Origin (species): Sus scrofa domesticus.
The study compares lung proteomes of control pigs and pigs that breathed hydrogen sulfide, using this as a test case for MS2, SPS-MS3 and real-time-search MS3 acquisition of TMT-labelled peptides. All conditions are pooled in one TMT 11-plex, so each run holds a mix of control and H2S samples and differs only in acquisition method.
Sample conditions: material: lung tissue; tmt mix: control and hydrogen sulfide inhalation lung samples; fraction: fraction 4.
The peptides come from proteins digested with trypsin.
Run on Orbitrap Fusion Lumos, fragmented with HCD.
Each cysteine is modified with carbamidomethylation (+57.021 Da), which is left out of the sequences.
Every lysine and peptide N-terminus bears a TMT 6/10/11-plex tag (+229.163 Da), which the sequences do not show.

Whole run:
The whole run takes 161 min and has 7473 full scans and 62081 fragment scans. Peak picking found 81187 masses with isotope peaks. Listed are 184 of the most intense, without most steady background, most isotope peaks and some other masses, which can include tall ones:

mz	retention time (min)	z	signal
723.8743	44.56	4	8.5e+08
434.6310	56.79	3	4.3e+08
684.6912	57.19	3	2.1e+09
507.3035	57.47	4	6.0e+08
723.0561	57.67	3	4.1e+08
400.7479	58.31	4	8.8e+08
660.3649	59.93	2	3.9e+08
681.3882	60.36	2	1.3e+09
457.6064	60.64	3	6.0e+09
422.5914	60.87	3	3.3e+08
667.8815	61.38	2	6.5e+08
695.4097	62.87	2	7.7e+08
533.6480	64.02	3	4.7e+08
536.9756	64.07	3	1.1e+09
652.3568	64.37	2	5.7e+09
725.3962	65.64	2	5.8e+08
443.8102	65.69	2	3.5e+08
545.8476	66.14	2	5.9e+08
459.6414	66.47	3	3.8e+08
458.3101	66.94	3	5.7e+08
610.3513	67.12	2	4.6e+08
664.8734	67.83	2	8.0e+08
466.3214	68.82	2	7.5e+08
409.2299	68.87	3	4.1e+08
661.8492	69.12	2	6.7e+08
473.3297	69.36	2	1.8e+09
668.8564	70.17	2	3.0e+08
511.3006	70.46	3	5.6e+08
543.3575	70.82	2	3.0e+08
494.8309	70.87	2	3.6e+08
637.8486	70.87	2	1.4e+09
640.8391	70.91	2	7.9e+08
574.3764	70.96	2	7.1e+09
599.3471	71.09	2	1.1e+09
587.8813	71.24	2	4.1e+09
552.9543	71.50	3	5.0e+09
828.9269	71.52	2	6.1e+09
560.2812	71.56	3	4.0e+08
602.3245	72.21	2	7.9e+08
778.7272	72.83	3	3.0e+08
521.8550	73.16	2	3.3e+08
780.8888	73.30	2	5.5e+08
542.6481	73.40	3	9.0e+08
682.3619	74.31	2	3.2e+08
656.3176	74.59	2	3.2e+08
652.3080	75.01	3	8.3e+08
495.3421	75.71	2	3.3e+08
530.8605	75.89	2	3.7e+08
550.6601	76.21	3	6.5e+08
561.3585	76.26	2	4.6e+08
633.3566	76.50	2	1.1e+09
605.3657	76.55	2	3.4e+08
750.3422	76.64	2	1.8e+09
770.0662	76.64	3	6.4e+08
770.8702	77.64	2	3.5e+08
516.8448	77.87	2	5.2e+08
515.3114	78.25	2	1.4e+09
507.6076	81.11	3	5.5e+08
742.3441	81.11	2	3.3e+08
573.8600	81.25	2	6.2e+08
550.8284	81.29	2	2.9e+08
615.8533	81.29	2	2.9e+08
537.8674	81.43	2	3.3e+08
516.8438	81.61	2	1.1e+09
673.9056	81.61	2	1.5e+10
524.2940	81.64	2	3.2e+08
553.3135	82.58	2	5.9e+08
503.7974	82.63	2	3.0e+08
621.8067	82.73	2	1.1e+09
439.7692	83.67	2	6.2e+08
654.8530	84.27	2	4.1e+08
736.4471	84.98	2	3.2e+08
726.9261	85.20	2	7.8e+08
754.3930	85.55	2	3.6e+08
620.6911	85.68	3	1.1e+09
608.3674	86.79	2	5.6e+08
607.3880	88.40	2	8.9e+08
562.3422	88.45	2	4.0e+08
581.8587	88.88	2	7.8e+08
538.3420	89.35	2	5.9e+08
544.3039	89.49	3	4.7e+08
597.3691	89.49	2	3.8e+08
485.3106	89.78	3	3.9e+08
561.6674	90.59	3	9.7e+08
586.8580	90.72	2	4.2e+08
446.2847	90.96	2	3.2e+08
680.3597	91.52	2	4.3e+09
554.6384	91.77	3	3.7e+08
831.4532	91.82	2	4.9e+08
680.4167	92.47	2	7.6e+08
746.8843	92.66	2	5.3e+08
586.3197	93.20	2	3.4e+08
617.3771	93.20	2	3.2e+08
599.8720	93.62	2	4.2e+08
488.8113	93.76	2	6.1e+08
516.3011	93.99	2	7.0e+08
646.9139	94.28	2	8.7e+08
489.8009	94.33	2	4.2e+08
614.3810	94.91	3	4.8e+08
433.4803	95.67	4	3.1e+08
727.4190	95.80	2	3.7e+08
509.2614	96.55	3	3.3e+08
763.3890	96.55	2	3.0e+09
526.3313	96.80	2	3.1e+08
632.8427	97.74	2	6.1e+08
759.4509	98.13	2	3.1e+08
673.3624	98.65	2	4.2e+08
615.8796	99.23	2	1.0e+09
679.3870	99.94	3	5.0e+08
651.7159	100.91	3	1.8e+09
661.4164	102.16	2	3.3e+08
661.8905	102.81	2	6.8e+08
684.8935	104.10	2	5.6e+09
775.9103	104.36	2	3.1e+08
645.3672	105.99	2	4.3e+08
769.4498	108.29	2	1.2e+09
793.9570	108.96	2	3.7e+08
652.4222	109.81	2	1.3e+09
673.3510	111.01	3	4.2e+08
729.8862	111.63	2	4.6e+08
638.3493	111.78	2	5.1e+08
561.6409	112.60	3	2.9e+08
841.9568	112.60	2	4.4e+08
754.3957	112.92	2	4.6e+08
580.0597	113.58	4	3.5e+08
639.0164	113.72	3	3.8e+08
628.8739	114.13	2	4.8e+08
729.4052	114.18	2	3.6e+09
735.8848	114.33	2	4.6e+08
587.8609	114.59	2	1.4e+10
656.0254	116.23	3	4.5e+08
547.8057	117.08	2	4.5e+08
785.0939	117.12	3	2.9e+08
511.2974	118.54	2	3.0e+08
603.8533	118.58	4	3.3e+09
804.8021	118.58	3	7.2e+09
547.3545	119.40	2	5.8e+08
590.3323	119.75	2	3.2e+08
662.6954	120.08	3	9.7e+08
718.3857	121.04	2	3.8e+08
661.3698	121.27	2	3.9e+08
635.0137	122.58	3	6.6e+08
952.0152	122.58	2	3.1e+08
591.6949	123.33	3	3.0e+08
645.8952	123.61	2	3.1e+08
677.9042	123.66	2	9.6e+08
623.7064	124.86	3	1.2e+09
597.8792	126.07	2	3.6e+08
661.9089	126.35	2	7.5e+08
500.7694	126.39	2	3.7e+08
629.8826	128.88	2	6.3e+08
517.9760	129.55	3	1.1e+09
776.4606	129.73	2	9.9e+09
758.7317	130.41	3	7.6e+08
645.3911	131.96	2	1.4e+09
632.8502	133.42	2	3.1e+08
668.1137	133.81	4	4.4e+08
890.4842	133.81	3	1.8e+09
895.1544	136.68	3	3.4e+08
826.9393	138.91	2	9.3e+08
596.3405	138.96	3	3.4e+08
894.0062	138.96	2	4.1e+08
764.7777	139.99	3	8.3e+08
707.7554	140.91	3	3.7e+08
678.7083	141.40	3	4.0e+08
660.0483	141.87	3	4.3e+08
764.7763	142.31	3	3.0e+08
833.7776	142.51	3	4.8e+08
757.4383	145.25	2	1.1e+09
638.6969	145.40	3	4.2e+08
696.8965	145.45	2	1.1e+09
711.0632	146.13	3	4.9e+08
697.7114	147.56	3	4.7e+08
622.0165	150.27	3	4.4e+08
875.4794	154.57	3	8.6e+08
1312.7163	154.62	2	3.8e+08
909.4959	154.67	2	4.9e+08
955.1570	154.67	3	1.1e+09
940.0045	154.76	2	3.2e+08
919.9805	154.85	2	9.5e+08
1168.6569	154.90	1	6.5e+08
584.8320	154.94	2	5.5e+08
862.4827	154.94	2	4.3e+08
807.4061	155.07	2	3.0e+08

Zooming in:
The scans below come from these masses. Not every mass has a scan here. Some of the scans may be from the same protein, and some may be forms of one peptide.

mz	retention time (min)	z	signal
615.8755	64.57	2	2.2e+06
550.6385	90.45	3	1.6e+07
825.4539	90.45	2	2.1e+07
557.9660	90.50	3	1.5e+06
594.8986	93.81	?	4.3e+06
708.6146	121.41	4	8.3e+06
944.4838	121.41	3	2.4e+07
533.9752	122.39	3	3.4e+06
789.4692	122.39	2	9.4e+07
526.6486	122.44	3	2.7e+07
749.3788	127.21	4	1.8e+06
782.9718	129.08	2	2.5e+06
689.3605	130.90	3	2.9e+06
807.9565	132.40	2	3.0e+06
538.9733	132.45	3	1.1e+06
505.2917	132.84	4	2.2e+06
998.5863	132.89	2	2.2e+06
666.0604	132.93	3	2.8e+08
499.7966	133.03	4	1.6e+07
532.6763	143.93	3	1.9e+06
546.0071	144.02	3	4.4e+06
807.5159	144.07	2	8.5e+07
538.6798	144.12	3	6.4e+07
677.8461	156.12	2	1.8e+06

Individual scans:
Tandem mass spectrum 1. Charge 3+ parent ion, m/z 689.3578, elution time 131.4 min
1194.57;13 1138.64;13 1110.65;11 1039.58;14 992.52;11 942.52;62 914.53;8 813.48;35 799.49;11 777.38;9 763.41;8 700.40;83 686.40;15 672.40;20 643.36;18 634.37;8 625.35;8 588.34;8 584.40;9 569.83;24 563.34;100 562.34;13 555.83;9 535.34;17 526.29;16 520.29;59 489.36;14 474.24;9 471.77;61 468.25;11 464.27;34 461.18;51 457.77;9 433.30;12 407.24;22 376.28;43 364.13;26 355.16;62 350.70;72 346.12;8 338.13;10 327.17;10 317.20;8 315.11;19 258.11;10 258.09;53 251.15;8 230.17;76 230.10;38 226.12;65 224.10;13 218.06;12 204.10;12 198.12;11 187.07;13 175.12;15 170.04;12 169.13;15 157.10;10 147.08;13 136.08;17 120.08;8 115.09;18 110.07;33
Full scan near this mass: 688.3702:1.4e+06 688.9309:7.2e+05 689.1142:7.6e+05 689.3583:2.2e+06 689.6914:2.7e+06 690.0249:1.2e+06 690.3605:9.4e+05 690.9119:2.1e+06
Candidate: SFVHLEPVPQELPCGQ
Confidence: almost certain
From: Alpha-2-macroglobulin (A2M, A0A8D1JCS4)
Labelled peaks:
| m/z | ion |
|---|---|
| 110.07 | immonium H |
| 120.08 | immonium F |
| 147.08 | y1 |
| 187.07 | y2-NH3 |
| 198.12 | internal PQ-CO |
| 204.10 | y2 |
| 218.06 | internal CG |
| 226.12 | internal PQ |
| 230.10 | internal PC-CO |
| 230.17 | whole tag |
| 251.15 | internal HL |
| 258.09 | internal PC |
| 258.11 | internal QE |
| 315.11 | internal PCG |
| 317.20 | b1 |
| 346.12 | y3-H2O |
| 350.70 | b4++ |
| 355.16 | internal PQE |
| 364.13 | y3 |
| 407.24 | b5++ |
| 461.18 | y4 |
| 464.27 | b2 |
| 468.25 | internal PQEL |
| 471.77 | b6++ |
| 520.29 | b7++ |
| 535.34 | a3 |
| 563.34 | b3 |
| 569.83 | b8++ |
| 672.40 | a4 |
| 700.40 | b4 |
| 813.48 | b5 |
| 914.53 | a6 |
| 942.52 | b6 |
| 1039.58 | b7 |
| 1110.65 | a8 |
| 1138.64 | b8 |

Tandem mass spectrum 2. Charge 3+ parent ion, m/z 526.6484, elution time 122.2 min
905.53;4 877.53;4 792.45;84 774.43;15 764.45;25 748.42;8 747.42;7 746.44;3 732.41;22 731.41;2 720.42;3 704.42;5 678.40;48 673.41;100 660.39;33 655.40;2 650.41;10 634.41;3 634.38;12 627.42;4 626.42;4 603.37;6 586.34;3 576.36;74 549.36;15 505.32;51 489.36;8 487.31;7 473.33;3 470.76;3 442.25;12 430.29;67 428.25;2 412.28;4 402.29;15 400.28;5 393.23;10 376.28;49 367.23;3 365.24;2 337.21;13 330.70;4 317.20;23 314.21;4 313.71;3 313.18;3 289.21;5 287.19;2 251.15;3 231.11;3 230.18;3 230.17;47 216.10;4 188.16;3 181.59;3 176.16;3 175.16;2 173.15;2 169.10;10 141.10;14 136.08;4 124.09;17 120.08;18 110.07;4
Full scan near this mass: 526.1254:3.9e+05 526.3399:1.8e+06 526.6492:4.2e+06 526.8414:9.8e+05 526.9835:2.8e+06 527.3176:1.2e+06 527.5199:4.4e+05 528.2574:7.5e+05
Candidate: SLFTNIPAEK
Confidence: almost certain
From: Alpha-2-macroglobulin (A2M, A0A8D1JCS4)
Labelled peaks:
| m/z | ion |
|---|---|
| 120.08 | immonium F |
| 141.10 | internal PA-CO |
| 169.10 | internal PA |
| 216.10 | internal TN |
| 230.17 | whole tag |
| 289.21 | a1 |
| 317.20 | b1 |
| 337.21 | y4++ |
| 376.28 | y1 |
| 402.29 | a2 |
| 412.28 | b2-H2O |
| 430.29 | b2 |
| 487.31 | y2-H2O |
| 505.32 | y2 |
| 549.36 | a3 |
| 576.36 | y3 |
| 650.41 | a4 |
| 655.40 | y4-H2O |
| 660.39 | b4-H2O |
| 673.41 | y4 |
| 678.40 | b4 |
| 764.45 | a5 |
| 774.43 | b5-H2O |
| 792.45 | b5 |
| 877.53 | a6 |
| 905.53 | b6 |

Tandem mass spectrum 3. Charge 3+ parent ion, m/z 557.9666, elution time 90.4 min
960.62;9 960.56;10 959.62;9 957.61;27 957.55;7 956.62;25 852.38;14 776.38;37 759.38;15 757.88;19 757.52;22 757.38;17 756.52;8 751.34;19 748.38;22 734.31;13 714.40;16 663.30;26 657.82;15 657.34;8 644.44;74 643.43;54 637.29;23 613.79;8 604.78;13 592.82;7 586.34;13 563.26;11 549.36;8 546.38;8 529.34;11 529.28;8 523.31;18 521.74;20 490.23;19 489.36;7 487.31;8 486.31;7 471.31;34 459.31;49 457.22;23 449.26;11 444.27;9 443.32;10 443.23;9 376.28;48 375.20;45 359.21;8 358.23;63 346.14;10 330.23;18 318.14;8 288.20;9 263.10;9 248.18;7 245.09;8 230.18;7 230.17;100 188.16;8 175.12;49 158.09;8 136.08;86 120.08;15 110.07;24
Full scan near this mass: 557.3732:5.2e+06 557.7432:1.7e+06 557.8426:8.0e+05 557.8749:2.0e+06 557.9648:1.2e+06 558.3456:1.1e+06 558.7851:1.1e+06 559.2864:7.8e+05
Candidate: none found

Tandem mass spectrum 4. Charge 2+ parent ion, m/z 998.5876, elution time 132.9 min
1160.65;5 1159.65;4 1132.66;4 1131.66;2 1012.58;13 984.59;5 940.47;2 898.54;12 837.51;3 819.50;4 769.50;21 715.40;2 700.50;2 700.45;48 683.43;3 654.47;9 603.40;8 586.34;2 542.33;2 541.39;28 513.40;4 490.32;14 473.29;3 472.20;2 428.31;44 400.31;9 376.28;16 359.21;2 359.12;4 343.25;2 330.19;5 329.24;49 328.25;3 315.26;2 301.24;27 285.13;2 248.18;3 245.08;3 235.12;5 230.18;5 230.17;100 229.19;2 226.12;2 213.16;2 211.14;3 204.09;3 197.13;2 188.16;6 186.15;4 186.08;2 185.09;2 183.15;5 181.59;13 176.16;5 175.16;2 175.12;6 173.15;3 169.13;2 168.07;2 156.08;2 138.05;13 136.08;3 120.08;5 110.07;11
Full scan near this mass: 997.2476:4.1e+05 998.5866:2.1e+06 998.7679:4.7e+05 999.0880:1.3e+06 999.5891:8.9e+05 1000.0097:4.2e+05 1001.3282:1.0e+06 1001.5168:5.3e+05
Candidate: VVLLDENFHPLNK
Confidence: almost certain
From: Alpha-2-macroglobulin (A2M, A0A8D1JCS4)
Labelled peaks:
| m/z | ion |
|---|---|
| 110.07 | immonium H |
| 120.08 | immonium F |
| 183.15 | internal PL-CO |
| 211.14 | internal PL |
| 213.16 | internal VL |
| 230.17 | whole tag |
| 235.12 | internal HP |
| 245.08 | internal DE |
| 285.13 | internal FH |
| 301.24 | a1 |
| 329.24 | b1 |
| 359.12 | internal DEN |
| 376.28 | y1 |
| 400.31 | a2 |
| 428.31 | b2 |
| 472.20 | internal LDEN |
| 473.29 | y2-NH3 |
| 490.32 | y2 |
| 513.40 | a3 |
| 541.39 | b3 |
| 603.40 | y3 |
| 654.47 | b4 |
| 683.43 | y4-NH3 |
| 700.45 | y4 |
| 769.50 | b5 |
| 837.51 | y5 |
| 898.54 | b6 |
| 984.59 | y6 |
| 1012.58 | b7 |
| 1131.66 | a8 |
| 1159.65 | b8 |
| 1160.65 | b8 isotope |

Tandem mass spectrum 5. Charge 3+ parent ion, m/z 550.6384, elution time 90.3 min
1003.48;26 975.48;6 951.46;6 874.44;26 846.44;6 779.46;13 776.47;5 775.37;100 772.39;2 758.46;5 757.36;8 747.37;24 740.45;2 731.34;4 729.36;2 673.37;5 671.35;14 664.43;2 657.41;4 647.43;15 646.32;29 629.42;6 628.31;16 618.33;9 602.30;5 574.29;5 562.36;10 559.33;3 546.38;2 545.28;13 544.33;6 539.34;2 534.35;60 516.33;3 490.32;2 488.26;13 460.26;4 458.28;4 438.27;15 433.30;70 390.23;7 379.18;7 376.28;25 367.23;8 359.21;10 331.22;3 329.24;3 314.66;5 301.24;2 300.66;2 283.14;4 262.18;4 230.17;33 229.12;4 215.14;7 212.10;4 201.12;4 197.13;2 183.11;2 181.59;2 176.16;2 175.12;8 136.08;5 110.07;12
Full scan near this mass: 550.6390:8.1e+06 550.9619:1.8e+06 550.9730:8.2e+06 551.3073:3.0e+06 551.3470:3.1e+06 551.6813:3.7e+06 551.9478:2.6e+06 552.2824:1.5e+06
Candidate: EEGTEVELTGK
Confidence: almost certain
From: Alpha-2-macroglobulin (A2M, A0A8D1JCS4)
Labelled peaks:
| m/z | ion |
|---|---|
| 197.13 | internal LT-H2O |
| 201.12 | internal EV-CO |
| 215.14 | internal LT |
| 229.12 | internal EV |
| 230.17 | whole tag |
| 331.22 | a1 |
| 359.21 | b1 |
| 376.28 | y1 |
| 433.30 | y2 |
| 460.26 | a2 |
| 488.26 | b2 |
| 516.33 | y3-H2O |
| 534.35 | y3 |
| 545.28 | b3 |
| 618.33 | a4 |
| 628.31 | b4-H2O |
| 629.42 | y4-H2O |
| 646.32 | b4 |
| 647.43 | y4 |
| 747.37 | a5 |
| 757.36 | b5-H2O |
| 758.46 | y5-H2O |
| 775.37 | b5 |
| 776.47 | y5 |
| 846.44 | a6 |
| 874.44 | b6 |
| 975.48 | a7 |
| 1003.48 | b7 |

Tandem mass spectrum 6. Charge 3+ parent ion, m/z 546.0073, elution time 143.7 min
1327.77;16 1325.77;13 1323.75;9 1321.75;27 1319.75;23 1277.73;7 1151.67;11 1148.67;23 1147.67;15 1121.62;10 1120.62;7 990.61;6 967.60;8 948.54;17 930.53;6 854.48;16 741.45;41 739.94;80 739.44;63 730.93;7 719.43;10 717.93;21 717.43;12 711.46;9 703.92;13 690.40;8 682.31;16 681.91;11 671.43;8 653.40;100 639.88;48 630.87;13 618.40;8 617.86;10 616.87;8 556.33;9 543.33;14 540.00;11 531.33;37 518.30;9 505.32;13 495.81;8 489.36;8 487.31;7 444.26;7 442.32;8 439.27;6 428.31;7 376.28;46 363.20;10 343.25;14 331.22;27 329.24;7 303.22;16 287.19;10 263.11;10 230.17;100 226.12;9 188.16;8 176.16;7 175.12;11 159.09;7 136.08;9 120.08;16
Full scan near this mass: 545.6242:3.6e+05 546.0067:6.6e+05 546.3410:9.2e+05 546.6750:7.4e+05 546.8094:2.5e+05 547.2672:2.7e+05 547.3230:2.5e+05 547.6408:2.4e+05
Candidate: unknown

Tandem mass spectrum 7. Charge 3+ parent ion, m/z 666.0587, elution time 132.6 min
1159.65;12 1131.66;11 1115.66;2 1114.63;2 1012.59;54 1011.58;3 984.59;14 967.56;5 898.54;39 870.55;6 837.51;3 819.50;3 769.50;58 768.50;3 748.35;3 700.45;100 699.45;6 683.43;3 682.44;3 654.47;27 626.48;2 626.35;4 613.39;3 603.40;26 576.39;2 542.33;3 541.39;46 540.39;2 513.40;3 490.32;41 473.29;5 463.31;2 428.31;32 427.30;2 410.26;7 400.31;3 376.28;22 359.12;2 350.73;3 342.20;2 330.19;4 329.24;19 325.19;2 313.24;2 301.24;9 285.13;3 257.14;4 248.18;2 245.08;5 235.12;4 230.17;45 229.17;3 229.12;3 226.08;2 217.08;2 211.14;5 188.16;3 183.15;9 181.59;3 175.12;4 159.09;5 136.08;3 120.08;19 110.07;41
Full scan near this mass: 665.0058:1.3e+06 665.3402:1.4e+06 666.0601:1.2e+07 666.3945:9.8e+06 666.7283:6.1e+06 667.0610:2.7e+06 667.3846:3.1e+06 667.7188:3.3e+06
Same neutral mass as scan 4, at another charge and at about the same time. Recurring here: that scan's b7, b8, y1, y2, y3, y4, y5 and y6.
Candidate: VVLLDENFHPLNK
Confidence: almost certain
From: Alpha-2-macroglobulin (A2M, A0A8D1JCS4)
Labelled peaks:
| m/z | ion |
|---|---|
| 110.07 | immonium H |
| 120.08 | immonium F |
| 183.15 | internal PL-CO |
| 211.14 | internal PL |
| 217.08 | internal DE-CO |
| 229.12 | internal LD |
| 230.17 | whole tag |
| 235.12 | internal HP |
| 245.08 | internal DE |
| 257.14 | internal FH-CO |
| 285.13 | internal FH |
| 301.24 | a1 |
| 325.19 | internal PLN |
| 329.24 | b1 |
| 342.20 | internal LLD |
| 350.73 | y4++ |
| 359.12 | internal DEN |
| 376.28 | y1 |
| 400.31 | a2 |
| 428.31 | b2 |
| 473.29 | y2-NH3 |
| 490.32 | y2 |
| 513.40 | a3 |
| 541.39 | b3 |
| 603.40 | y3 |
| 626.48 | a4 |
| 654.47 | b4 |
| 682.44 | y4-H2O |
| 683.43 | y4-NH3 |
| 700.45 | y4 |
| 769.50 | b5 |
| 837.51 | y5 |
| 870.55 | a6 |
| 898.54 | b6 |
| 984.59 | y6 |
| 1012.59 | b7 |
| 1131.66 | a8 |
| 1159.65 | b8 |

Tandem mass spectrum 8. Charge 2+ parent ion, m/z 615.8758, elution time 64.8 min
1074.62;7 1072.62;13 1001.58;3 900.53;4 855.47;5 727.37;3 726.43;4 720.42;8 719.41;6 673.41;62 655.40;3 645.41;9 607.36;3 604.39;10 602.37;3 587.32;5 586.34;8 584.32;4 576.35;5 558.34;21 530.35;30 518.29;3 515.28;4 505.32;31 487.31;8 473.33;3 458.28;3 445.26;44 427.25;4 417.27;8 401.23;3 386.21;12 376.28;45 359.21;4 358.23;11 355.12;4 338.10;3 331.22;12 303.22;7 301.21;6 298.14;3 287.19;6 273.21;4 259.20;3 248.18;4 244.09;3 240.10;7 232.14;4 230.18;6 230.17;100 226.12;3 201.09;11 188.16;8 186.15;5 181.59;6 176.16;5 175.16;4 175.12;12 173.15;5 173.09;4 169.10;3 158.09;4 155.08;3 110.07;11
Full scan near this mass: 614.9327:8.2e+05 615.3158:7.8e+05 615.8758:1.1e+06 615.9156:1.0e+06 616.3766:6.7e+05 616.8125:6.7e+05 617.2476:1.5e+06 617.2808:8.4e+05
Compared with scan 2, the neutral mass is about 347.19 Da lighter. The peaks in common include that scan's y1, y2, y3 and y4. Moved by the same mass: scan 2's b4 to 331.22 (b1 here), b5 to 445.26 (b2 here), b6 to 558.34 (b3 here).
Candidate: TNIPAEK
Confidence: almost certain
From: Alpha-2-macroglobulin (A2M, A0A8D1JCS4)
Labelled peaks:
| m/z | ion |
|---|---|
| 169.10 | internal PA |
| 173.09 | internal AE-CO |
| 201.09 | internal AE |
| 230.17 | whole tag |
| 298.14 | internal PAE |
| 303.22 | a1 |
| 331.22 | b1 |
| 376.28 | y1 |
| 417.27 | a2 |
| 427.25 | b2-H2O |
| 445.26 | b2 |
| 487.31 | y2-H2O |
| 505.32 | y2 |
| 530.35 | a3 |
| 558.34 | b3 |
| 576.35 | y3 |
| 607.36 | prec-NH3++ |
| 655.40 | b4 |
| 673.41 | y4 |
| 726.43 | b5 |
| 855.47 | b6 |
| 900.53 | y6 |

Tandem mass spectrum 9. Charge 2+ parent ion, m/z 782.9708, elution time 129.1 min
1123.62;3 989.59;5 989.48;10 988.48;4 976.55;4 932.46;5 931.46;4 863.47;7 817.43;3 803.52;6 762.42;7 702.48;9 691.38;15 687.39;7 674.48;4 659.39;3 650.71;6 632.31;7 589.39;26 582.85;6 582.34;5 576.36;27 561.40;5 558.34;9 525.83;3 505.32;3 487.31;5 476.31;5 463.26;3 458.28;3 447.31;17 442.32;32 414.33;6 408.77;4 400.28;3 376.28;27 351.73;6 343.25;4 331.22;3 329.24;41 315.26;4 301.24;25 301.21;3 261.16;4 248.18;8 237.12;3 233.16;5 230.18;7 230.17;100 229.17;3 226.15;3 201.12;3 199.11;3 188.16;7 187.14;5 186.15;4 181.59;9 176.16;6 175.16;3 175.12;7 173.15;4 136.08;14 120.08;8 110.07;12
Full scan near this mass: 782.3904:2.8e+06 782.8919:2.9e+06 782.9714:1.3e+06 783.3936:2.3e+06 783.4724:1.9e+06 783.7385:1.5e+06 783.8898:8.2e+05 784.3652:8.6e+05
Candidate: VIFITAN[+0.9840]EAK
Confidence: almost certain
From: Alpha-2-macroglobulin (A2M, A0A8D1JCS4)
Labelled peaks:
| m/z | ion |
|---|---|
| 120.08 | immonium F |
| 230.17 | whole tag |
| 233.16 | internal IF-CO |
| 261.16 | internal IF |
| 301.24 | a1 |
| 329.24 | b1 |
| 376.28 | y1 |
| 414.33 | a2 |
| 442.32 | b2 |
| 447.31 | y2 |
| 558.34 | y3-H2O |
| 561.40 | a3 |
| 576.36 | y3 |
| 589.39 | b3 |
| 674.48 | a4 |
| 691.38 | y4 |
| 702.48 | b4 |
| 762.42 | y5 |
| 803.52 | b5 |
| 863.47 | y6 |
| 976.55 | y7 |
| 989.59 | b7 |
| 1123.62 | y8 |

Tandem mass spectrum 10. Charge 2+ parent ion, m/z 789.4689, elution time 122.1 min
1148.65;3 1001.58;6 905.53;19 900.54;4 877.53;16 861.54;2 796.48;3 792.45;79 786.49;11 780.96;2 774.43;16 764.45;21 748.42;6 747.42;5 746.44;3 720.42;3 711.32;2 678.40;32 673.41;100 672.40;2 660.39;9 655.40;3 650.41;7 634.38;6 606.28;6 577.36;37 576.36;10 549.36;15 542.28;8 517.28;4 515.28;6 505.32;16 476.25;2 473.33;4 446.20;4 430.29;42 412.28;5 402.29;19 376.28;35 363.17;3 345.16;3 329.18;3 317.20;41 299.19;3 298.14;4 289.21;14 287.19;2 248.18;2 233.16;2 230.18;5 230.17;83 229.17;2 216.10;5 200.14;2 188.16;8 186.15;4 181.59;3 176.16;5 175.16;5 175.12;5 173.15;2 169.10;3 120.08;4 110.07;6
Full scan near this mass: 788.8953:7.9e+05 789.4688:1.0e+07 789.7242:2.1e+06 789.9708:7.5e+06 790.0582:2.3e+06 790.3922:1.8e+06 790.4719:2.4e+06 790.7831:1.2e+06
The same neutral mass as scan 2, at another charge and at about the same time. The peaks in common include scan 2's b2, b4, b5, b6, y1, y2, y3 and y4.
Candidate: SLFTNIPAEK
Confidence: almost certain
From: Alpha-2-macroglobulin (A2M, A0A8D1JCS4)
Labelled peaks:
| m/z | ion |
|---|---|
| 120.08 | immonium F |
| 169.10 | internal PA |
| 216.10 | internal TN |
| 230.17 | whole tag |
| 289.21 | a1 |
| 298.14 | internal PAE |
| 317.20 | b1 |
| 329.18 | internal TNI |
| 345.16 | internal FTN-H2O |
| 363.17 | internal FTN |
| 376.28 | y1 |
| 402.29 | a2 |
| 412.28 | b2-H2O |
| 430.29 | b2 |
| 476.25 | internal LFTN |
| 505.32 | y2 |
| 549.36 | a3 |
| 576.36 | y3 |
| 577.36 | b3 |
| 650.41 | a4 |
| 655.40 | y4-H2O |
| 660.39 | b4-H2O |
| 673.41 | y4 |
| 678.40 | b4 |
| 764.45 | a5 |
| 774.43 | b5-H2O |
| 780.96 | prec-NH3++ |
| 786.49 | y5 |
| 792.45 | b5 |
| 877.53 | a6 |
| 900.54 | y6 |
| 905.53 | b6 |
| 1001.58 | y7 |
| 1148.65 | y8 |

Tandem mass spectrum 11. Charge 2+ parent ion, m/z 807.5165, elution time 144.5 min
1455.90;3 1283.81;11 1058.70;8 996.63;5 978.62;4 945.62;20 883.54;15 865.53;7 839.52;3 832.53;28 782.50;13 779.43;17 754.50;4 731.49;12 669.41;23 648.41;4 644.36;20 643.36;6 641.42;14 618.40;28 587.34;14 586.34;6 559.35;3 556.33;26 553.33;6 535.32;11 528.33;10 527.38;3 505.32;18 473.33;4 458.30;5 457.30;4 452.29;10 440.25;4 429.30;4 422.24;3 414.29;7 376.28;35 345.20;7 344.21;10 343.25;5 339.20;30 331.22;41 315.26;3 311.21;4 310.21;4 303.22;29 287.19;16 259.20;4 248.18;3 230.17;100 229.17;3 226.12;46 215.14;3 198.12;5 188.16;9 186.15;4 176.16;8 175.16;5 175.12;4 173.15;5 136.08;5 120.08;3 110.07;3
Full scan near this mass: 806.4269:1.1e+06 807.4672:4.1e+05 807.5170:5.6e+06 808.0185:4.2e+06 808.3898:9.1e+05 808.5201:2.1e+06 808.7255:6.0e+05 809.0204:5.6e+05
Candidate: TPQIITILEK
Confidence: almost certain
From: Alpha-2-macroglobulin (A2M, A0A8D1JCS4)
Labelled peaks:
| m/z | ion |
|---|---|
| 198.12 | internal PQ-CO |
| 215.14 | internal IT |
| 226.12 | internal PQ |
| 230.17 | whole tag |
| 303.22 | a1 |
| 331.22 | b1 |
| 339.20 | internal PQI |
| 376.28 | y1 |
| 452.29 | internal PQII |
| 505.32 | y2 |
| 528.33 | a3 |
| 553.33 | internal PQIIT |
| 556.33 | b3 |
| 618.40 | y3 |
| 641.42 | a4 |
| 669.41 | b4 |
| 731.49 | y4 |
| 754.50 | a5 |
| 782.50 | b5 |
| 832.53 | y5 |
| 865.53 | b6-H2O |
| 883.54 | b6 |
| 945.62 | y6 |
| 978.62 | b7-H2O |
| 996.63 | b7 |
| 1058.70 | y7 |
| 1283.81 | y9 |

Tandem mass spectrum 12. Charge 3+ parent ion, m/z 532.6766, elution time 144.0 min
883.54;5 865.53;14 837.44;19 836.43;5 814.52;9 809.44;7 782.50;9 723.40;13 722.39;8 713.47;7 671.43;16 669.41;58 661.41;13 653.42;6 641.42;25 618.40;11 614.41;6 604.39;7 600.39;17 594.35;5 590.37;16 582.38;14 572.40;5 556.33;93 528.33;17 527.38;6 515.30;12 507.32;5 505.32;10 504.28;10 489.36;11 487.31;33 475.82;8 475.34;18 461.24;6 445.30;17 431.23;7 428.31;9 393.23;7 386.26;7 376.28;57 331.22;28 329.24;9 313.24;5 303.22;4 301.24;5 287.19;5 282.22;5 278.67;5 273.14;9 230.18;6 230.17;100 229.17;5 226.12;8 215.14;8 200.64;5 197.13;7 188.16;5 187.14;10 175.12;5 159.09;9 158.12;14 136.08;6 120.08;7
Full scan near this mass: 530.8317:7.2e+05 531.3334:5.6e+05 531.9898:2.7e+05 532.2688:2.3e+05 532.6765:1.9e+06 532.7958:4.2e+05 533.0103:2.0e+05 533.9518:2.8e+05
Candidate: no confident match

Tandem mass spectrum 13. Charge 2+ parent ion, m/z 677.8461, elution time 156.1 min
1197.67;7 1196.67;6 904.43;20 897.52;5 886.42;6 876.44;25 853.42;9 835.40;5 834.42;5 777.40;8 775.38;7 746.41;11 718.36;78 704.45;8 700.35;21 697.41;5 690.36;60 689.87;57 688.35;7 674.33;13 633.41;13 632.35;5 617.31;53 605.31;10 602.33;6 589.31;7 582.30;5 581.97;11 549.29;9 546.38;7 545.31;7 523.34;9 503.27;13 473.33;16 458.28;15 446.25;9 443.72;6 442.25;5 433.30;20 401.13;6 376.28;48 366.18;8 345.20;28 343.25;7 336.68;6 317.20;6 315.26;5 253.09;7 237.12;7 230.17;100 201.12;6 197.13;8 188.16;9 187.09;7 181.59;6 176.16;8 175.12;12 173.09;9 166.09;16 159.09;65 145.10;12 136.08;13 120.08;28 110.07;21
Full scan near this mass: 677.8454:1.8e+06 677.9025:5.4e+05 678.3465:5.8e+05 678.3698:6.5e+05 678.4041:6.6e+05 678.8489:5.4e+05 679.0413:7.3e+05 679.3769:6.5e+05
Candidate: SEGNTWLTAF
Confidence: almost certain
From: Alpha-2-macroglobulin (A2M, A0A8D1JCS4)
Labelled peaks:
| m/z | ion |
|---|---|
| 120.08 | immonium F |
| 159.09 | immonium W |
| 166.09 | y1 |
| 230.17 | whole tag |
| 237.12 | y2 |
| 317.20 | b1 |
| 446.25 | b2 |
| 503.27 | b3 |
| 589.31 | a4 |
| 617.31 | b4 |
| 690.36 | a5 |
| 700.35 | b5-H2O |
| 718.36 | b5 |
| 834.42 | y7-H2O |
| 835.40 | y7-NH3 |
| 876.44 | a6 |
| 886.42 | b6-H2O |
| 904.43 | b6 |

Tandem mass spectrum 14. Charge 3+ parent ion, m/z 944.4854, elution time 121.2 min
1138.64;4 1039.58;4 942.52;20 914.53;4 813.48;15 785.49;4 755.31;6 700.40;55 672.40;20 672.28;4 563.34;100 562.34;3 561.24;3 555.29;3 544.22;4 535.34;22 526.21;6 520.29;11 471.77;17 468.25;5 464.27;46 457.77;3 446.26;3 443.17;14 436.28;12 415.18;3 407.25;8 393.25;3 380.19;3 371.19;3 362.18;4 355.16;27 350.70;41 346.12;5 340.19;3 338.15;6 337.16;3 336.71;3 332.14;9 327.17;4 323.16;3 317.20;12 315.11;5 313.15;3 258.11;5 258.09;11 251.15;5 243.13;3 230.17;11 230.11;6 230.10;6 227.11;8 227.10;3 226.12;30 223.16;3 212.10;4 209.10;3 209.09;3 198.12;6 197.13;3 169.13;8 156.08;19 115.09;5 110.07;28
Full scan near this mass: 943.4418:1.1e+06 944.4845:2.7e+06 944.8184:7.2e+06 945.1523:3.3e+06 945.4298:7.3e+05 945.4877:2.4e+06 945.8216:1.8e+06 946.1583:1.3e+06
Relative to scan 1, this peptide measures about 765.38 Da heavier. Shared peaks include that scan's b4++, b5, b5++, b6, b6++, b7, b7++ and b8.
Candidate: SFVHLEPVPQELPCGQTQTVQAH
Confidence: almost certain
From: Alpha-2-macroglobulin (A2M, A0A8D1JCS4)
Labelled peaks:
| m/z | ion |
|---|---|
| 110.07 | immonium H |
| 156.08 | y1 |
| 169.13 | internal PV-CO |
| 197.13 | internal PV |
| 198.12 | internal PQ-CO |
| 209.09 | internal EP-H2O |
| 209.10 | y2-H2O |
| 212.10 | internal QT-H2O |
| 223.16 | internal HL-CO |
| 226.12 | internal PQ |
| 227.10 | internal EP |
| 227.11 | y2 |
| 230.10 | internal PC-CO |
| 230.11 | internal QT |
| 230.17 | whole tag |
| 243.13 | internal LE |
| 251.15 | internal HL |
| 258.09 | internal PC |
| 258.11 | internal QE |
| 315.11 | internal PCG |
| 317.20 | b1 |
| 337.16 | y3-H2O |
| 338.15 | y3-NH3 |
| 340.19 | internal LEP |
| 346.12 | internal CGQ |
| 350.70 | b4++ |
| 355.16 | internal PQE |
| 362.18 | internal HLE-H2O |
| 371.19 | internal QEL |
| 380.19 | internal HLE |
| 407.25 | b5++ |
| 436.28 | a2 |
| 443.17 | internal PCGQ |
| 446.26 | b2-H2O |
| 464.27 | b2 |
| 468.25 | internal PQEL |
| 471.77 | b6++ |
| 520.29 | b7++ |
| 535.34 | a3 |
| 544.22 | internal PCGQT |
| 555.29 | y5 |
| 563.34 | b3 |
| 672.28 | internal PCGQTQ |
| 672.40 | a4 |
| 700.40 | b4 |
| 785.49 | a5 |
| 813.48 | b5 |
| 914.53 | a6 |
| 942.52 | b6 |
| 1039.58 | b7 |
| 1138.64 | b8 |

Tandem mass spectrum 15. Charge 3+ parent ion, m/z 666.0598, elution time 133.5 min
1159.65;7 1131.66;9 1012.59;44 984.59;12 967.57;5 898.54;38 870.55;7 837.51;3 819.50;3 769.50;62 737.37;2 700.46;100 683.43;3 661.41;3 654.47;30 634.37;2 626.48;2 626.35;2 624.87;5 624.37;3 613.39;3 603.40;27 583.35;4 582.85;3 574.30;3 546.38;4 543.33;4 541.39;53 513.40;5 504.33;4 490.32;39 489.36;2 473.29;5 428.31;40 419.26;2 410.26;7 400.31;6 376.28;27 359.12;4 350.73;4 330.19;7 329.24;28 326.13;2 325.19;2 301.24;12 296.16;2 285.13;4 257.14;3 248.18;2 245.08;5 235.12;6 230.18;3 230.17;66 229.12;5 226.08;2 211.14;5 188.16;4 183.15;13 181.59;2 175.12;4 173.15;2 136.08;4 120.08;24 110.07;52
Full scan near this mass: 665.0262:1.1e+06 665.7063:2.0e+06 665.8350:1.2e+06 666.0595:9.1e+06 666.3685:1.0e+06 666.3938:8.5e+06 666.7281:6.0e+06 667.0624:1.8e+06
The same neutral mass as scan 4, at another charge. Recurring here: that scan's b7, b8, y1, y2, y3, y4, y5 and y6.
Candidate: VVLLDENFHPLNK
Confidence: almost certain
From: Alpha-2-macroglobulin (A2M, A0A8D1JCS4)
Labelled peaks:
| m/z | ion |
|---|---|
| 110.07 | immonium H |
| 120.08 | immonium F |
| 183.15 | internal PL-CO |
| 211.14 | internal PL |
| 229.12 | internal LD |
| 230.17 | whole tag |
| 235.12 | internal HP |
| 245.08 | internal DE |
| 257.14 | internal FH-CO |
| 285.13 | internal FH |
| 301.24 | a1 |
| 325.19 | internal PLN |
| 329.24 | b1 |
| 350.73 | y4++ |
| 359.12 | internal DEN |
| 376.28 | y1 |
| 400.31 | a2 |
| 419.26 | y5++ |
| 428.31 | b2 |
| 473.29 | y2-NH3 |
| 490.32 | y2 |
| 513.40 | a3 |
| 541.39 | b3 |
| 603.40 | y3 |
| 626.48 | a4 |
| 654.47 | b4 |
| 683.43 | y4-NH3 |
| 700.46 | y4 |
| 769.50 | b5 |
| 837.51 | y5 |
| 870.55 | a6 |
| 898.54 | b6 |
| 984.59 | y6 |
| 1012.59 | b7 |
| 1131.66 | a8 |
| 1159.65 | b8 |

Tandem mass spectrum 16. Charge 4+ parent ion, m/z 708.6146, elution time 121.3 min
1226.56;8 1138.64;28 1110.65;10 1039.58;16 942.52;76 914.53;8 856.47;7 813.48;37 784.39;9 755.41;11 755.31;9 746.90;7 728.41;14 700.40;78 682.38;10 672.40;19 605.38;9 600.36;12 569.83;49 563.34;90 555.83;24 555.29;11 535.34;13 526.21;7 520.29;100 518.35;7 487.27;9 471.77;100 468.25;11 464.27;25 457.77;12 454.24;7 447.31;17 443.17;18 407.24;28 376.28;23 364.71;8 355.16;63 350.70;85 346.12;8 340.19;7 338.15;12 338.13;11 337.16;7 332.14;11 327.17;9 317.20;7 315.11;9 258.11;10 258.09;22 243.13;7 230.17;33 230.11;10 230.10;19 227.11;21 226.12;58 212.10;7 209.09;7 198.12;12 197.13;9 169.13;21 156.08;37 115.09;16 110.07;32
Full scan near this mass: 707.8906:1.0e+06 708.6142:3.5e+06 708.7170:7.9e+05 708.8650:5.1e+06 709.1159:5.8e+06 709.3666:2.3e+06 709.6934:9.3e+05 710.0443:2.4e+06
Same neutral mass as scan 14, at another charge and at about the same time. Shared peaks include that scan's b6, b6++, b7, b7++, b8, y1, y2 and y5.
Candidate: SFVHLEPVPQELPCGQTQTVQAH
Confidence: almost certain
From: Alpha-2-macroglobulin (A2M, A0A8D1JCS4)
Labelled peaks:
| m/z | ion |
|---|---|
| 110.07 | immonium H |
| 156.08 | y1 |
| 169.13 | internal PV-CO |
| 197.13 | internal PV |
| 198.12 | internal PQ-CO |
| 212.10 | internal QT-H2O |
| 226.12 | internal PQ |
| 227.11 | y2 |
| 230.10 | internal PC-CO |
| 230.11 | internal QT |
| 230.17 | whole tag |
| 243.13 | internal LE |
| 258.09 | internal PC |
| 258.11 | internal QE |
| 315.11 | internal PCG |
| 317.20 | b1 |
| 337.16 | y3-H2O |
| 338.15 | y3-NH3 |
| 340.19 | internal LEP |
| 346.12 | internal CGQ |
| 350.70 | b4++ |
| 355.16 | internal PQE |
| 407.24 | b5++ |
| 443.17 | internal PCGQ |
| 454.24 | y4 |
| 464.27 | b2 |
| 468.25 | internal PQEL |
| 471.77 | b6++ |
| 520.29 | b7++ |
| 535.34 | a3 |
| 555.29 | y5 |
| 563.34 | b3 |
| 569.83 | b8++ |
| 672.40 | a4 |
| 682.38 | b10++ |
| 700.40 | b4 |
| 746.90 | b11++ |
| 784.39 | y7 |
| 813.48 | b5 |
| 914.53 | a6 |
| 942.52 | b6 |
| 1039.58 | b7 |
| 1110.65 | a8 |
| 1138.64 | b8 |
| 1226.56 | y11 |

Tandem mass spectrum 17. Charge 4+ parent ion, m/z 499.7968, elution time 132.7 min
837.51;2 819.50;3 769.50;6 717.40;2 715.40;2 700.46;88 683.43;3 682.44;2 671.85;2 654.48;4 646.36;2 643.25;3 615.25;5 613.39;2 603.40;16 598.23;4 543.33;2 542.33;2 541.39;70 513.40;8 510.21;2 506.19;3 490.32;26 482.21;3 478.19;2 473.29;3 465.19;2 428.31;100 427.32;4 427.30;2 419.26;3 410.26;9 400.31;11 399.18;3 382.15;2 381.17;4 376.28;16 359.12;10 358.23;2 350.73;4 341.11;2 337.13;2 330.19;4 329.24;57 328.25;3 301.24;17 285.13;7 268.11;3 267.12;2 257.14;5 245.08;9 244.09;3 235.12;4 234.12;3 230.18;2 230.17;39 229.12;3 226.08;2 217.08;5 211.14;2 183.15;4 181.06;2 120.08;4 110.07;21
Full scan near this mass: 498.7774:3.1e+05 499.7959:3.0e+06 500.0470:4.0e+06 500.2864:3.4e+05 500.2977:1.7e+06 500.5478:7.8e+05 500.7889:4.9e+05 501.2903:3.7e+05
Same neutral mass as scan 15, at another charge. The peaks in common include that scan's b5, y1, y2, y3, y4, y4++, y5 and y5++.
Candidate: VVLLDENFHPLNK
Confidence: almost certain
From: Alpha-2-macroglobulin (A2M, A0A8D1JCS4)
Labelled peaks:
| m/z | ion |
|---|---|
| 110.07 | immonium H |
| 120.08 | immonium F |
| 183.15 | internal PL-CO |
| 211.14 | internal PL |
| 217.08 | internal DE-CO |
| 226.08 | internal EN-H2O |
| 229.12 | internal LD |
| 230.17 | whole tag |
| 235.12 | internal HP |
| 244.09 | internal EN |
| 245.08 | internal DE |
| 257.14 | internal FH-CO |
| 285.13 | internal FH |
| 301.24 | a1 |
| 329.24 | b1 |
| 341.11 | internal DEN-H2O |
| 350.73 | y4++ |
| 359.12 | internal DEN |
| 376.28 | y1 |
| 399.18 | internal NFH |
| 400.31 | a2 |
| 419.26 | y5++ |
| 428.31 | b2 |
| 473.29 | y2-NH3 |
| 490.32 | y2 |
| 506.19 | internal DENF |
| 513.40 | a3 |
| 541.39 | b3 |
| 603.40 | y3 |
| 654.48 | b4 |
| 671.85 | y9++ |
| 682.44 | y4-H2O |
| 683.43 | y4-NH3 |
| 700.46 | y4 |
| 769.50 | b5 |
| 837.51 | y5 |

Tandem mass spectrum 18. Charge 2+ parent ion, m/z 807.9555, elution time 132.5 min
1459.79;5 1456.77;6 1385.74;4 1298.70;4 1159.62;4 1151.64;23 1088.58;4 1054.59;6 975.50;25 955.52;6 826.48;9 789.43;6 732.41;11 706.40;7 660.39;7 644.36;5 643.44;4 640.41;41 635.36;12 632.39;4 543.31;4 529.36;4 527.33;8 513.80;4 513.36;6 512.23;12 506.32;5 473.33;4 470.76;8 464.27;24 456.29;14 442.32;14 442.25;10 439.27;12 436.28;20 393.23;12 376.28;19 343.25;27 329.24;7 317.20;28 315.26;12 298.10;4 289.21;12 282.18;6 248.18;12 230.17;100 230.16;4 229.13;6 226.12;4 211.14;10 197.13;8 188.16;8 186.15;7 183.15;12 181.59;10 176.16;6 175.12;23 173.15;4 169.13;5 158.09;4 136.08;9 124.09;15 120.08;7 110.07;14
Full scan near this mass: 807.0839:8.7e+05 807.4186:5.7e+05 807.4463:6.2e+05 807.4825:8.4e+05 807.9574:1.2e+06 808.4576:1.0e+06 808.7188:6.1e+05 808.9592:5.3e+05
Candidate: SFPVEADLAPIAR
Confidence: almost certain
From: Alpha-2-macroglobulin (A2M, A0A8D1JCS4)
Labelled peaks:
| m/z | ion |
|---|---|
| 120.08 | immonium F |
| 158.09 | y1-NH3 |
| 169.13 | internal PV-CO |
| 175.12 | y1 |
| 183.15 | internal PI-CO |
| 197.13 | internal PV |
| 211.14 | internal PI |
| 229.13 | y2-NH3 |
| 230.17 | whole tag |
| 282.18 | internal LAP |
| 289.21 | a1 |
| 317.20 | b1 |
| 436.28 | a2 |
| 439.27 | y4-NH3 |
| 456.29 | y4 |
| 464.27 | b2 |
| 512.23 | internal PVEAD |
| 527.33 | y5 |
| 543.31 | b3-H2O |
| 632.39 | a4 |
| 640.41 | y6 |
| 660.39 | b4 |
| 789.43 | b5 |
| 826.48 | y8 |
| 955.52 | y9 |
| 975.50 | b7 |
| 1054.59 | y10 |
| 1088.58 | b8 |
| 1151.64 | y11 |
| 1159.62 | b9 |
| 1298.70 | y12 |

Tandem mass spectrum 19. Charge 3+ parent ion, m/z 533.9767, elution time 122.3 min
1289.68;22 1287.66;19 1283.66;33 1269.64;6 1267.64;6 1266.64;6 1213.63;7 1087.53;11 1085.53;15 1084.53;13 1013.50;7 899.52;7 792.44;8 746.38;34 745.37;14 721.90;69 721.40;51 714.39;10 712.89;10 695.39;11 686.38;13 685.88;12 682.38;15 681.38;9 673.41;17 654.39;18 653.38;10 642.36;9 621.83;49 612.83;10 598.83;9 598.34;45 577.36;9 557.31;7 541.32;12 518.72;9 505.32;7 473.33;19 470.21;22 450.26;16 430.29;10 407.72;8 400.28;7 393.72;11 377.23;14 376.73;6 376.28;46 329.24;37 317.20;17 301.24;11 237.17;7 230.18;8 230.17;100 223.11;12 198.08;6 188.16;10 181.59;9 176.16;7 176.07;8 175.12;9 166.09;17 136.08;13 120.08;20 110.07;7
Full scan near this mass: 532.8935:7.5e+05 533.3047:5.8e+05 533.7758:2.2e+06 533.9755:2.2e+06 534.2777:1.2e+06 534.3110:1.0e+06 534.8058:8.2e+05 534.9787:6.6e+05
Relative to scan 2, the neutral mass is about 21.98 Da heavier. Shared peaks include that scan's b1, b2, b5 and y1. Moved by the same mass: that scan's y3 to 598.34, y4 to 695.39.
Candidate: SLFTNIPAEK + a sodium ion in place of a proton (+21.982 Da) (site open)
Confidence: highly likely
From: Alpha-2-macroglobulin (A2M, A0A8D1JCS4)
Labelled peaks:
| m/z | ion |
|---|---|
| 120.08 | immonium F |
| 230.17 | whole tag |
| 317.20 | b1 |
| 376.28 | y1 |
| 430.29 | b2 |
| 577.36 | b3 |
| 598.34 | y3 |
| 642.36 | y9++ |
| 695.39 | y4 |
| 792.44 | b5 |

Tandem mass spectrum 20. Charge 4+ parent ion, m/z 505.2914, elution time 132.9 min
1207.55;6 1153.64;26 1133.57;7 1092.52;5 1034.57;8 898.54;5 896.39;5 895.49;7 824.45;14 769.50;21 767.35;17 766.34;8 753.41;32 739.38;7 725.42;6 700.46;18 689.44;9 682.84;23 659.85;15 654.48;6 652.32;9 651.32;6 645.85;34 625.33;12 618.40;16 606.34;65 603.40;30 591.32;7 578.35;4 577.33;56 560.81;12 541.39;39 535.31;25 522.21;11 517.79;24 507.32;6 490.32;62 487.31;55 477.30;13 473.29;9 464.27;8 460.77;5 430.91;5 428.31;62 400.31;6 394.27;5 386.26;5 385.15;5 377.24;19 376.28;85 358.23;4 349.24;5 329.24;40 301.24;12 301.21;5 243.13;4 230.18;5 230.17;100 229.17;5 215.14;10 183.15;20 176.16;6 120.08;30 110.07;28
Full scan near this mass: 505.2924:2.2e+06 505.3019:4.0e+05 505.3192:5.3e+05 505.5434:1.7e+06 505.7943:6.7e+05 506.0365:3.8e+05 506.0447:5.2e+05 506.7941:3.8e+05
Candidate: unknown

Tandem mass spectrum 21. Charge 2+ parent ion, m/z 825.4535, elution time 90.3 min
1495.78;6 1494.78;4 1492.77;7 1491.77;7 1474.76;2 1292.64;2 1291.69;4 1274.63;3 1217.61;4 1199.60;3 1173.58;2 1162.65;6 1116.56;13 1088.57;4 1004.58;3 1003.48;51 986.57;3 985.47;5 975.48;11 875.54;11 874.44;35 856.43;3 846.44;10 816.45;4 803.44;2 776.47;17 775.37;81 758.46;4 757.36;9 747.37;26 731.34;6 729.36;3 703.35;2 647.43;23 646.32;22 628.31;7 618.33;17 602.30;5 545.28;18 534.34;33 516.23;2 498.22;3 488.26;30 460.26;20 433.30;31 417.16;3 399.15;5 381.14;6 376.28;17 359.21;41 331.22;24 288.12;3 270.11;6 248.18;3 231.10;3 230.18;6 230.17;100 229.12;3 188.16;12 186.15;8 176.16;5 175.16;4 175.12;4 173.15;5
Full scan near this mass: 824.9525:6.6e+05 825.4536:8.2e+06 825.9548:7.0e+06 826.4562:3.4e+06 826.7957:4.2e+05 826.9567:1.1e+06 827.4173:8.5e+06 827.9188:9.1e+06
The same neutral mass as scan 5, at another charge and at about the same time. Recurring here: that scan's b5, b6, b7, y1, y2, y3, y4 and y5.
Candidate: EEGTEVELTGK
Confidence: almost certain
From: Alpha-2-macroglobulin (A2M, A0A8D1JCS4)
Labelled peaks:
| m/z | ion |
|---|---|
| 229.12 | internal EV |
| 230.17 | whole tag |
| 231.10 | internal TE |
| 270.11 | internal EGT-H2O |
| 288.12 | internal EGT |
| 331.22 | a1 |
| 359.21 | b1 |
| 376.28 | y1 |
| 417.16 | internal EGTE |
| 433.30 | y2 |
| 460.26 | a2 |
| 488.26 | b2 |
| 534.34 | y3 |
| 545.28 | b3 |
| 618.33 | a4 |
| 628.31 | b4-H2O |
| 646.32 | b4 |
| 647.43 | y4 |
| 747.37 | a5 |
| 757.36 | b5-H2O |
| 758.46 | y5-H2O |
| 775.37 | b5 |
| 776.47 | y5 |
| 816.45 | prec-H2O++ |
| 846.44 | a6 |
| 856.43 | b6-H2O |
| 874.44 | b6 |
| 875.54 | y6 |
| 975.48 | a7 |
| 985.47 | b7-H2O |
| 986.57 | y7-H2O |
| 1003.48 | b7 |
| 1004.58 | y7 |
| 1088.57 | a8 |
| 1116.56 | b8 |
| 1162.65 | y9 |
| 1199.60 | b9-H2O |
| 1217.61 | b9 |
| 1274.63 | b10 |
| 1291.69 | y10 |

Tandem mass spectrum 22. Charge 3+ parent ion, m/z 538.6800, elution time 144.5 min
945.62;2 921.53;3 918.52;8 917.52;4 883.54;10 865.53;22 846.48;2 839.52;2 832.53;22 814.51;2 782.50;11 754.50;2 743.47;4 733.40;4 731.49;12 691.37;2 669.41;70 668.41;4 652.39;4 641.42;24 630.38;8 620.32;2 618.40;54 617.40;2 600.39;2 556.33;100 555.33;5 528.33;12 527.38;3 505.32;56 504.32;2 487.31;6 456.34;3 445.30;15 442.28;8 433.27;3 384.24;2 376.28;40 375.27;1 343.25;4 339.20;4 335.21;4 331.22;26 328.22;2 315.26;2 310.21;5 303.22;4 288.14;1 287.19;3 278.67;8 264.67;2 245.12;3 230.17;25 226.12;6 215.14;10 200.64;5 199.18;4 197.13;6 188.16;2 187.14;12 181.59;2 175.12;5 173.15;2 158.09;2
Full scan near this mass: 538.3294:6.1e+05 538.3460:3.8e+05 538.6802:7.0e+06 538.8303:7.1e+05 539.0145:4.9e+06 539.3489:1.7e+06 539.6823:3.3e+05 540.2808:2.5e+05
Same neutral mass as scan 11, at another charge and at about the same time. The peaks in common include that scan's b5, b6, y1, y2, y3, y4, y5 and y6.
Candidate: TPQIITILEK
Confidence: almost certain
From: Alpha-2-macroglobulin (A2M, A0A8D1JCS4)
Labelled peaks:
| m/z | ion |
|---|---|
| 187.14 | internal IT-CO |
| 197.13 | internal IT-H2O |
| 215.14 | internal IT |
| 226.12 | internal PQ |
| 230.17 | whole tag |
| 303.22 | a1 |
| 310.21 | internal IIT-H2O |
| 328.22 | internal IIT |
| 331.22 | b1 |
| 339.20 | internal PQI |
| 376.28 | y1 |
| 487.31 | y2-H2O |
| 505.32 | y2 |
| 528.33 | a3 |
| 556.33 | b3 |
| 600.39 | y3-H2O |
| 618.40 | y3 |
| 641.42 | a4 |
| 652.39 | b4-NH3 |
| 669.41 | b4 |
| 731.49 | y4 |
| 754.50 | a5 |
| 782.50 | b5 |
| 832.53 | y5 |
| 865.53 | b6-H2O |
| 883.54 | b6 |
| 945.62 | y6 |

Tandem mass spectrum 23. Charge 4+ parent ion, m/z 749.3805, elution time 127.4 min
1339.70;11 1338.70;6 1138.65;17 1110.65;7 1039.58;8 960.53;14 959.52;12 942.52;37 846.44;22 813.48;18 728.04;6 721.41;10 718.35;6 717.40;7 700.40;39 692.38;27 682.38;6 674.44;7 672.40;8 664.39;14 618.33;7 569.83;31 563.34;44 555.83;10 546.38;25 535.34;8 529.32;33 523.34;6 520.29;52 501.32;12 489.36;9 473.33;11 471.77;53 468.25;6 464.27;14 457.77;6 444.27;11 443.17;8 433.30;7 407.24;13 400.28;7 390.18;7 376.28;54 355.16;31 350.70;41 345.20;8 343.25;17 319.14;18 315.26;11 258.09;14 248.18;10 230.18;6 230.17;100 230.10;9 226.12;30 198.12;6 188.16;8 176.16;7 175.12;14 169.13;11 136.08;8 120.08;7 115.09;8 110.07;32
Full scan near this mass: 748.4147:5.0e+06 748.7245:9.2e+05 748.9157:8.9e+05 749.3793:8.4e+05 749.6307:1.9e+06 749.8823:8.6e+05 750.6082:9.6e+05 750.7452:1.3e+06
Relative to scan 14, the neutral mass is about 163.06 Da heavier. Recurring here: scan 14's b4++, b5, b5++, b6, b6++, b7, b7++ and b8. Shifted by that mass: scan 14's y1 to 319.14 (y2 here), y2 to 390.18 (y3 here), y5 to 718.35 (y6 here).
Candidate: SFVHLEPVPQELPCGQTQTVQAHY
Confidence: highly likely
From: Alpha-2-macroglobulin (A2M, A0A8D1JCS4)
Labelled peaks:
| m/z | ion |
|---|---|
| 110.07 | immonium H |
| 120.08 | immonium F |
| 136.08 | immonium Y |
| 198.12 | internal PQ-CO |
| 226.12 | internal PQ |
| 230.10 | internal PC-CO |
| 230.17 | whole tag |
| 258.09 | internal PC |
| 319.14 | y2 |
| 350.70 | b4++ |
| 355.16 | internal PQE |
| 390.18 | y3 |
| 407.24 | b5++ |
| 443.17 | internal PCGQ |
| 464.27 | b2 |
| 468.25 | internal PQEL |
| 471.77 | b6++ |
| 520.29 | b7++ |
| 535.34 | a3 |
| 563.34 | b3 |
| 569.83 | b8++ |
| 672.40 | a4 |
| 682.38 | b10++ |
| 700.40 | b4 |
| 718.35 | y6 |
| 813.48 | b5 |
| 942.52 | b6 |
| 1039.58 | b7 |
| 1110.65 | a8 |
| 1138.65 | b8 |

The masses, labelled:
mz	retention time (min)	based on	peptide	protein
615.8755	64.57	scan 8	TNIPAEK	A2M
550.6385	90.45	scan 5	EEGTEVELTGK	A2M
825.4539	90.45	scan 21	EEGTEVELTGK	A2M
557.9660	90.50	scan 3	unassigned	-
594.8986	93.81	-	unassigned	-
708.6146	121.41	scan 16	SFVHLEPVPQELPCGQTQTVQAH	A2M
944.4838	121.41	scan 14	SFVHLEPVPQELPCGQTQTVQAH	A2M
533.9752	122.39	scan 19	SLFTNIPAEK + a sodium ion in place of a proton (+21.982 Da) (site open)	A2M
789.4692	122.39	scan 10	SLFTNIPAEK	A2M
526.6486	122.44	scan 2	SLFTNIPAEK	A2M
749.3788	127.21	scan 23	SFVHLEPVPQELPCGQTQTVQAHY	A2M
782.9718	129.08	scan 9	VIFITAN[+0.9840]EAK	A2M
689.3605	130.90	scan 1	SFVHLEPVPQELPCGQ	A2M
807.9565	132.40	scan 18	SFPVEADLAPIAR	A2M
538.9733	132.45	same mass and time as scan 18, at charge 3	SFPVEADLAPIAR	A2M
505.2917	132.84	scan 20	unassigned	-
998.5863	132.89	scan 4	VVLLDENFHPLNK	A2M
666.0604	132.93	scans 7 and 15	VVLLDENFHPLNK	A2M
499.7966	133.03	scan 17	VVLLDENFHPLNK	A2M
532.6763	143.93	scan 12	unassigned	-
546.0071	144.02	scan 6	unassigned	-
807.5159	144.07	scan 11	TPQIITILEK	A2M
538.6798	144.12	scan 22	TPQIITILEK	A2M
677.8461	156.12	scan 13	SEGNTWLTAF	A2M

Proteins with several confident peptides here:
- Scans 1, 2, 4, 5, 7, 8, 9, 10, 11, 13, 14, 15, 16, 17, 18, 19, 21, 22 and 23: 11 peptides of Alpha-2-macroglobulin (A2M, A0A8D1JCS4). These scans cover residues 72-81, 148-160, 283-292, 376-386, 431-440, 505-528, 575-587 and 1088-1097 of its 1526 residues.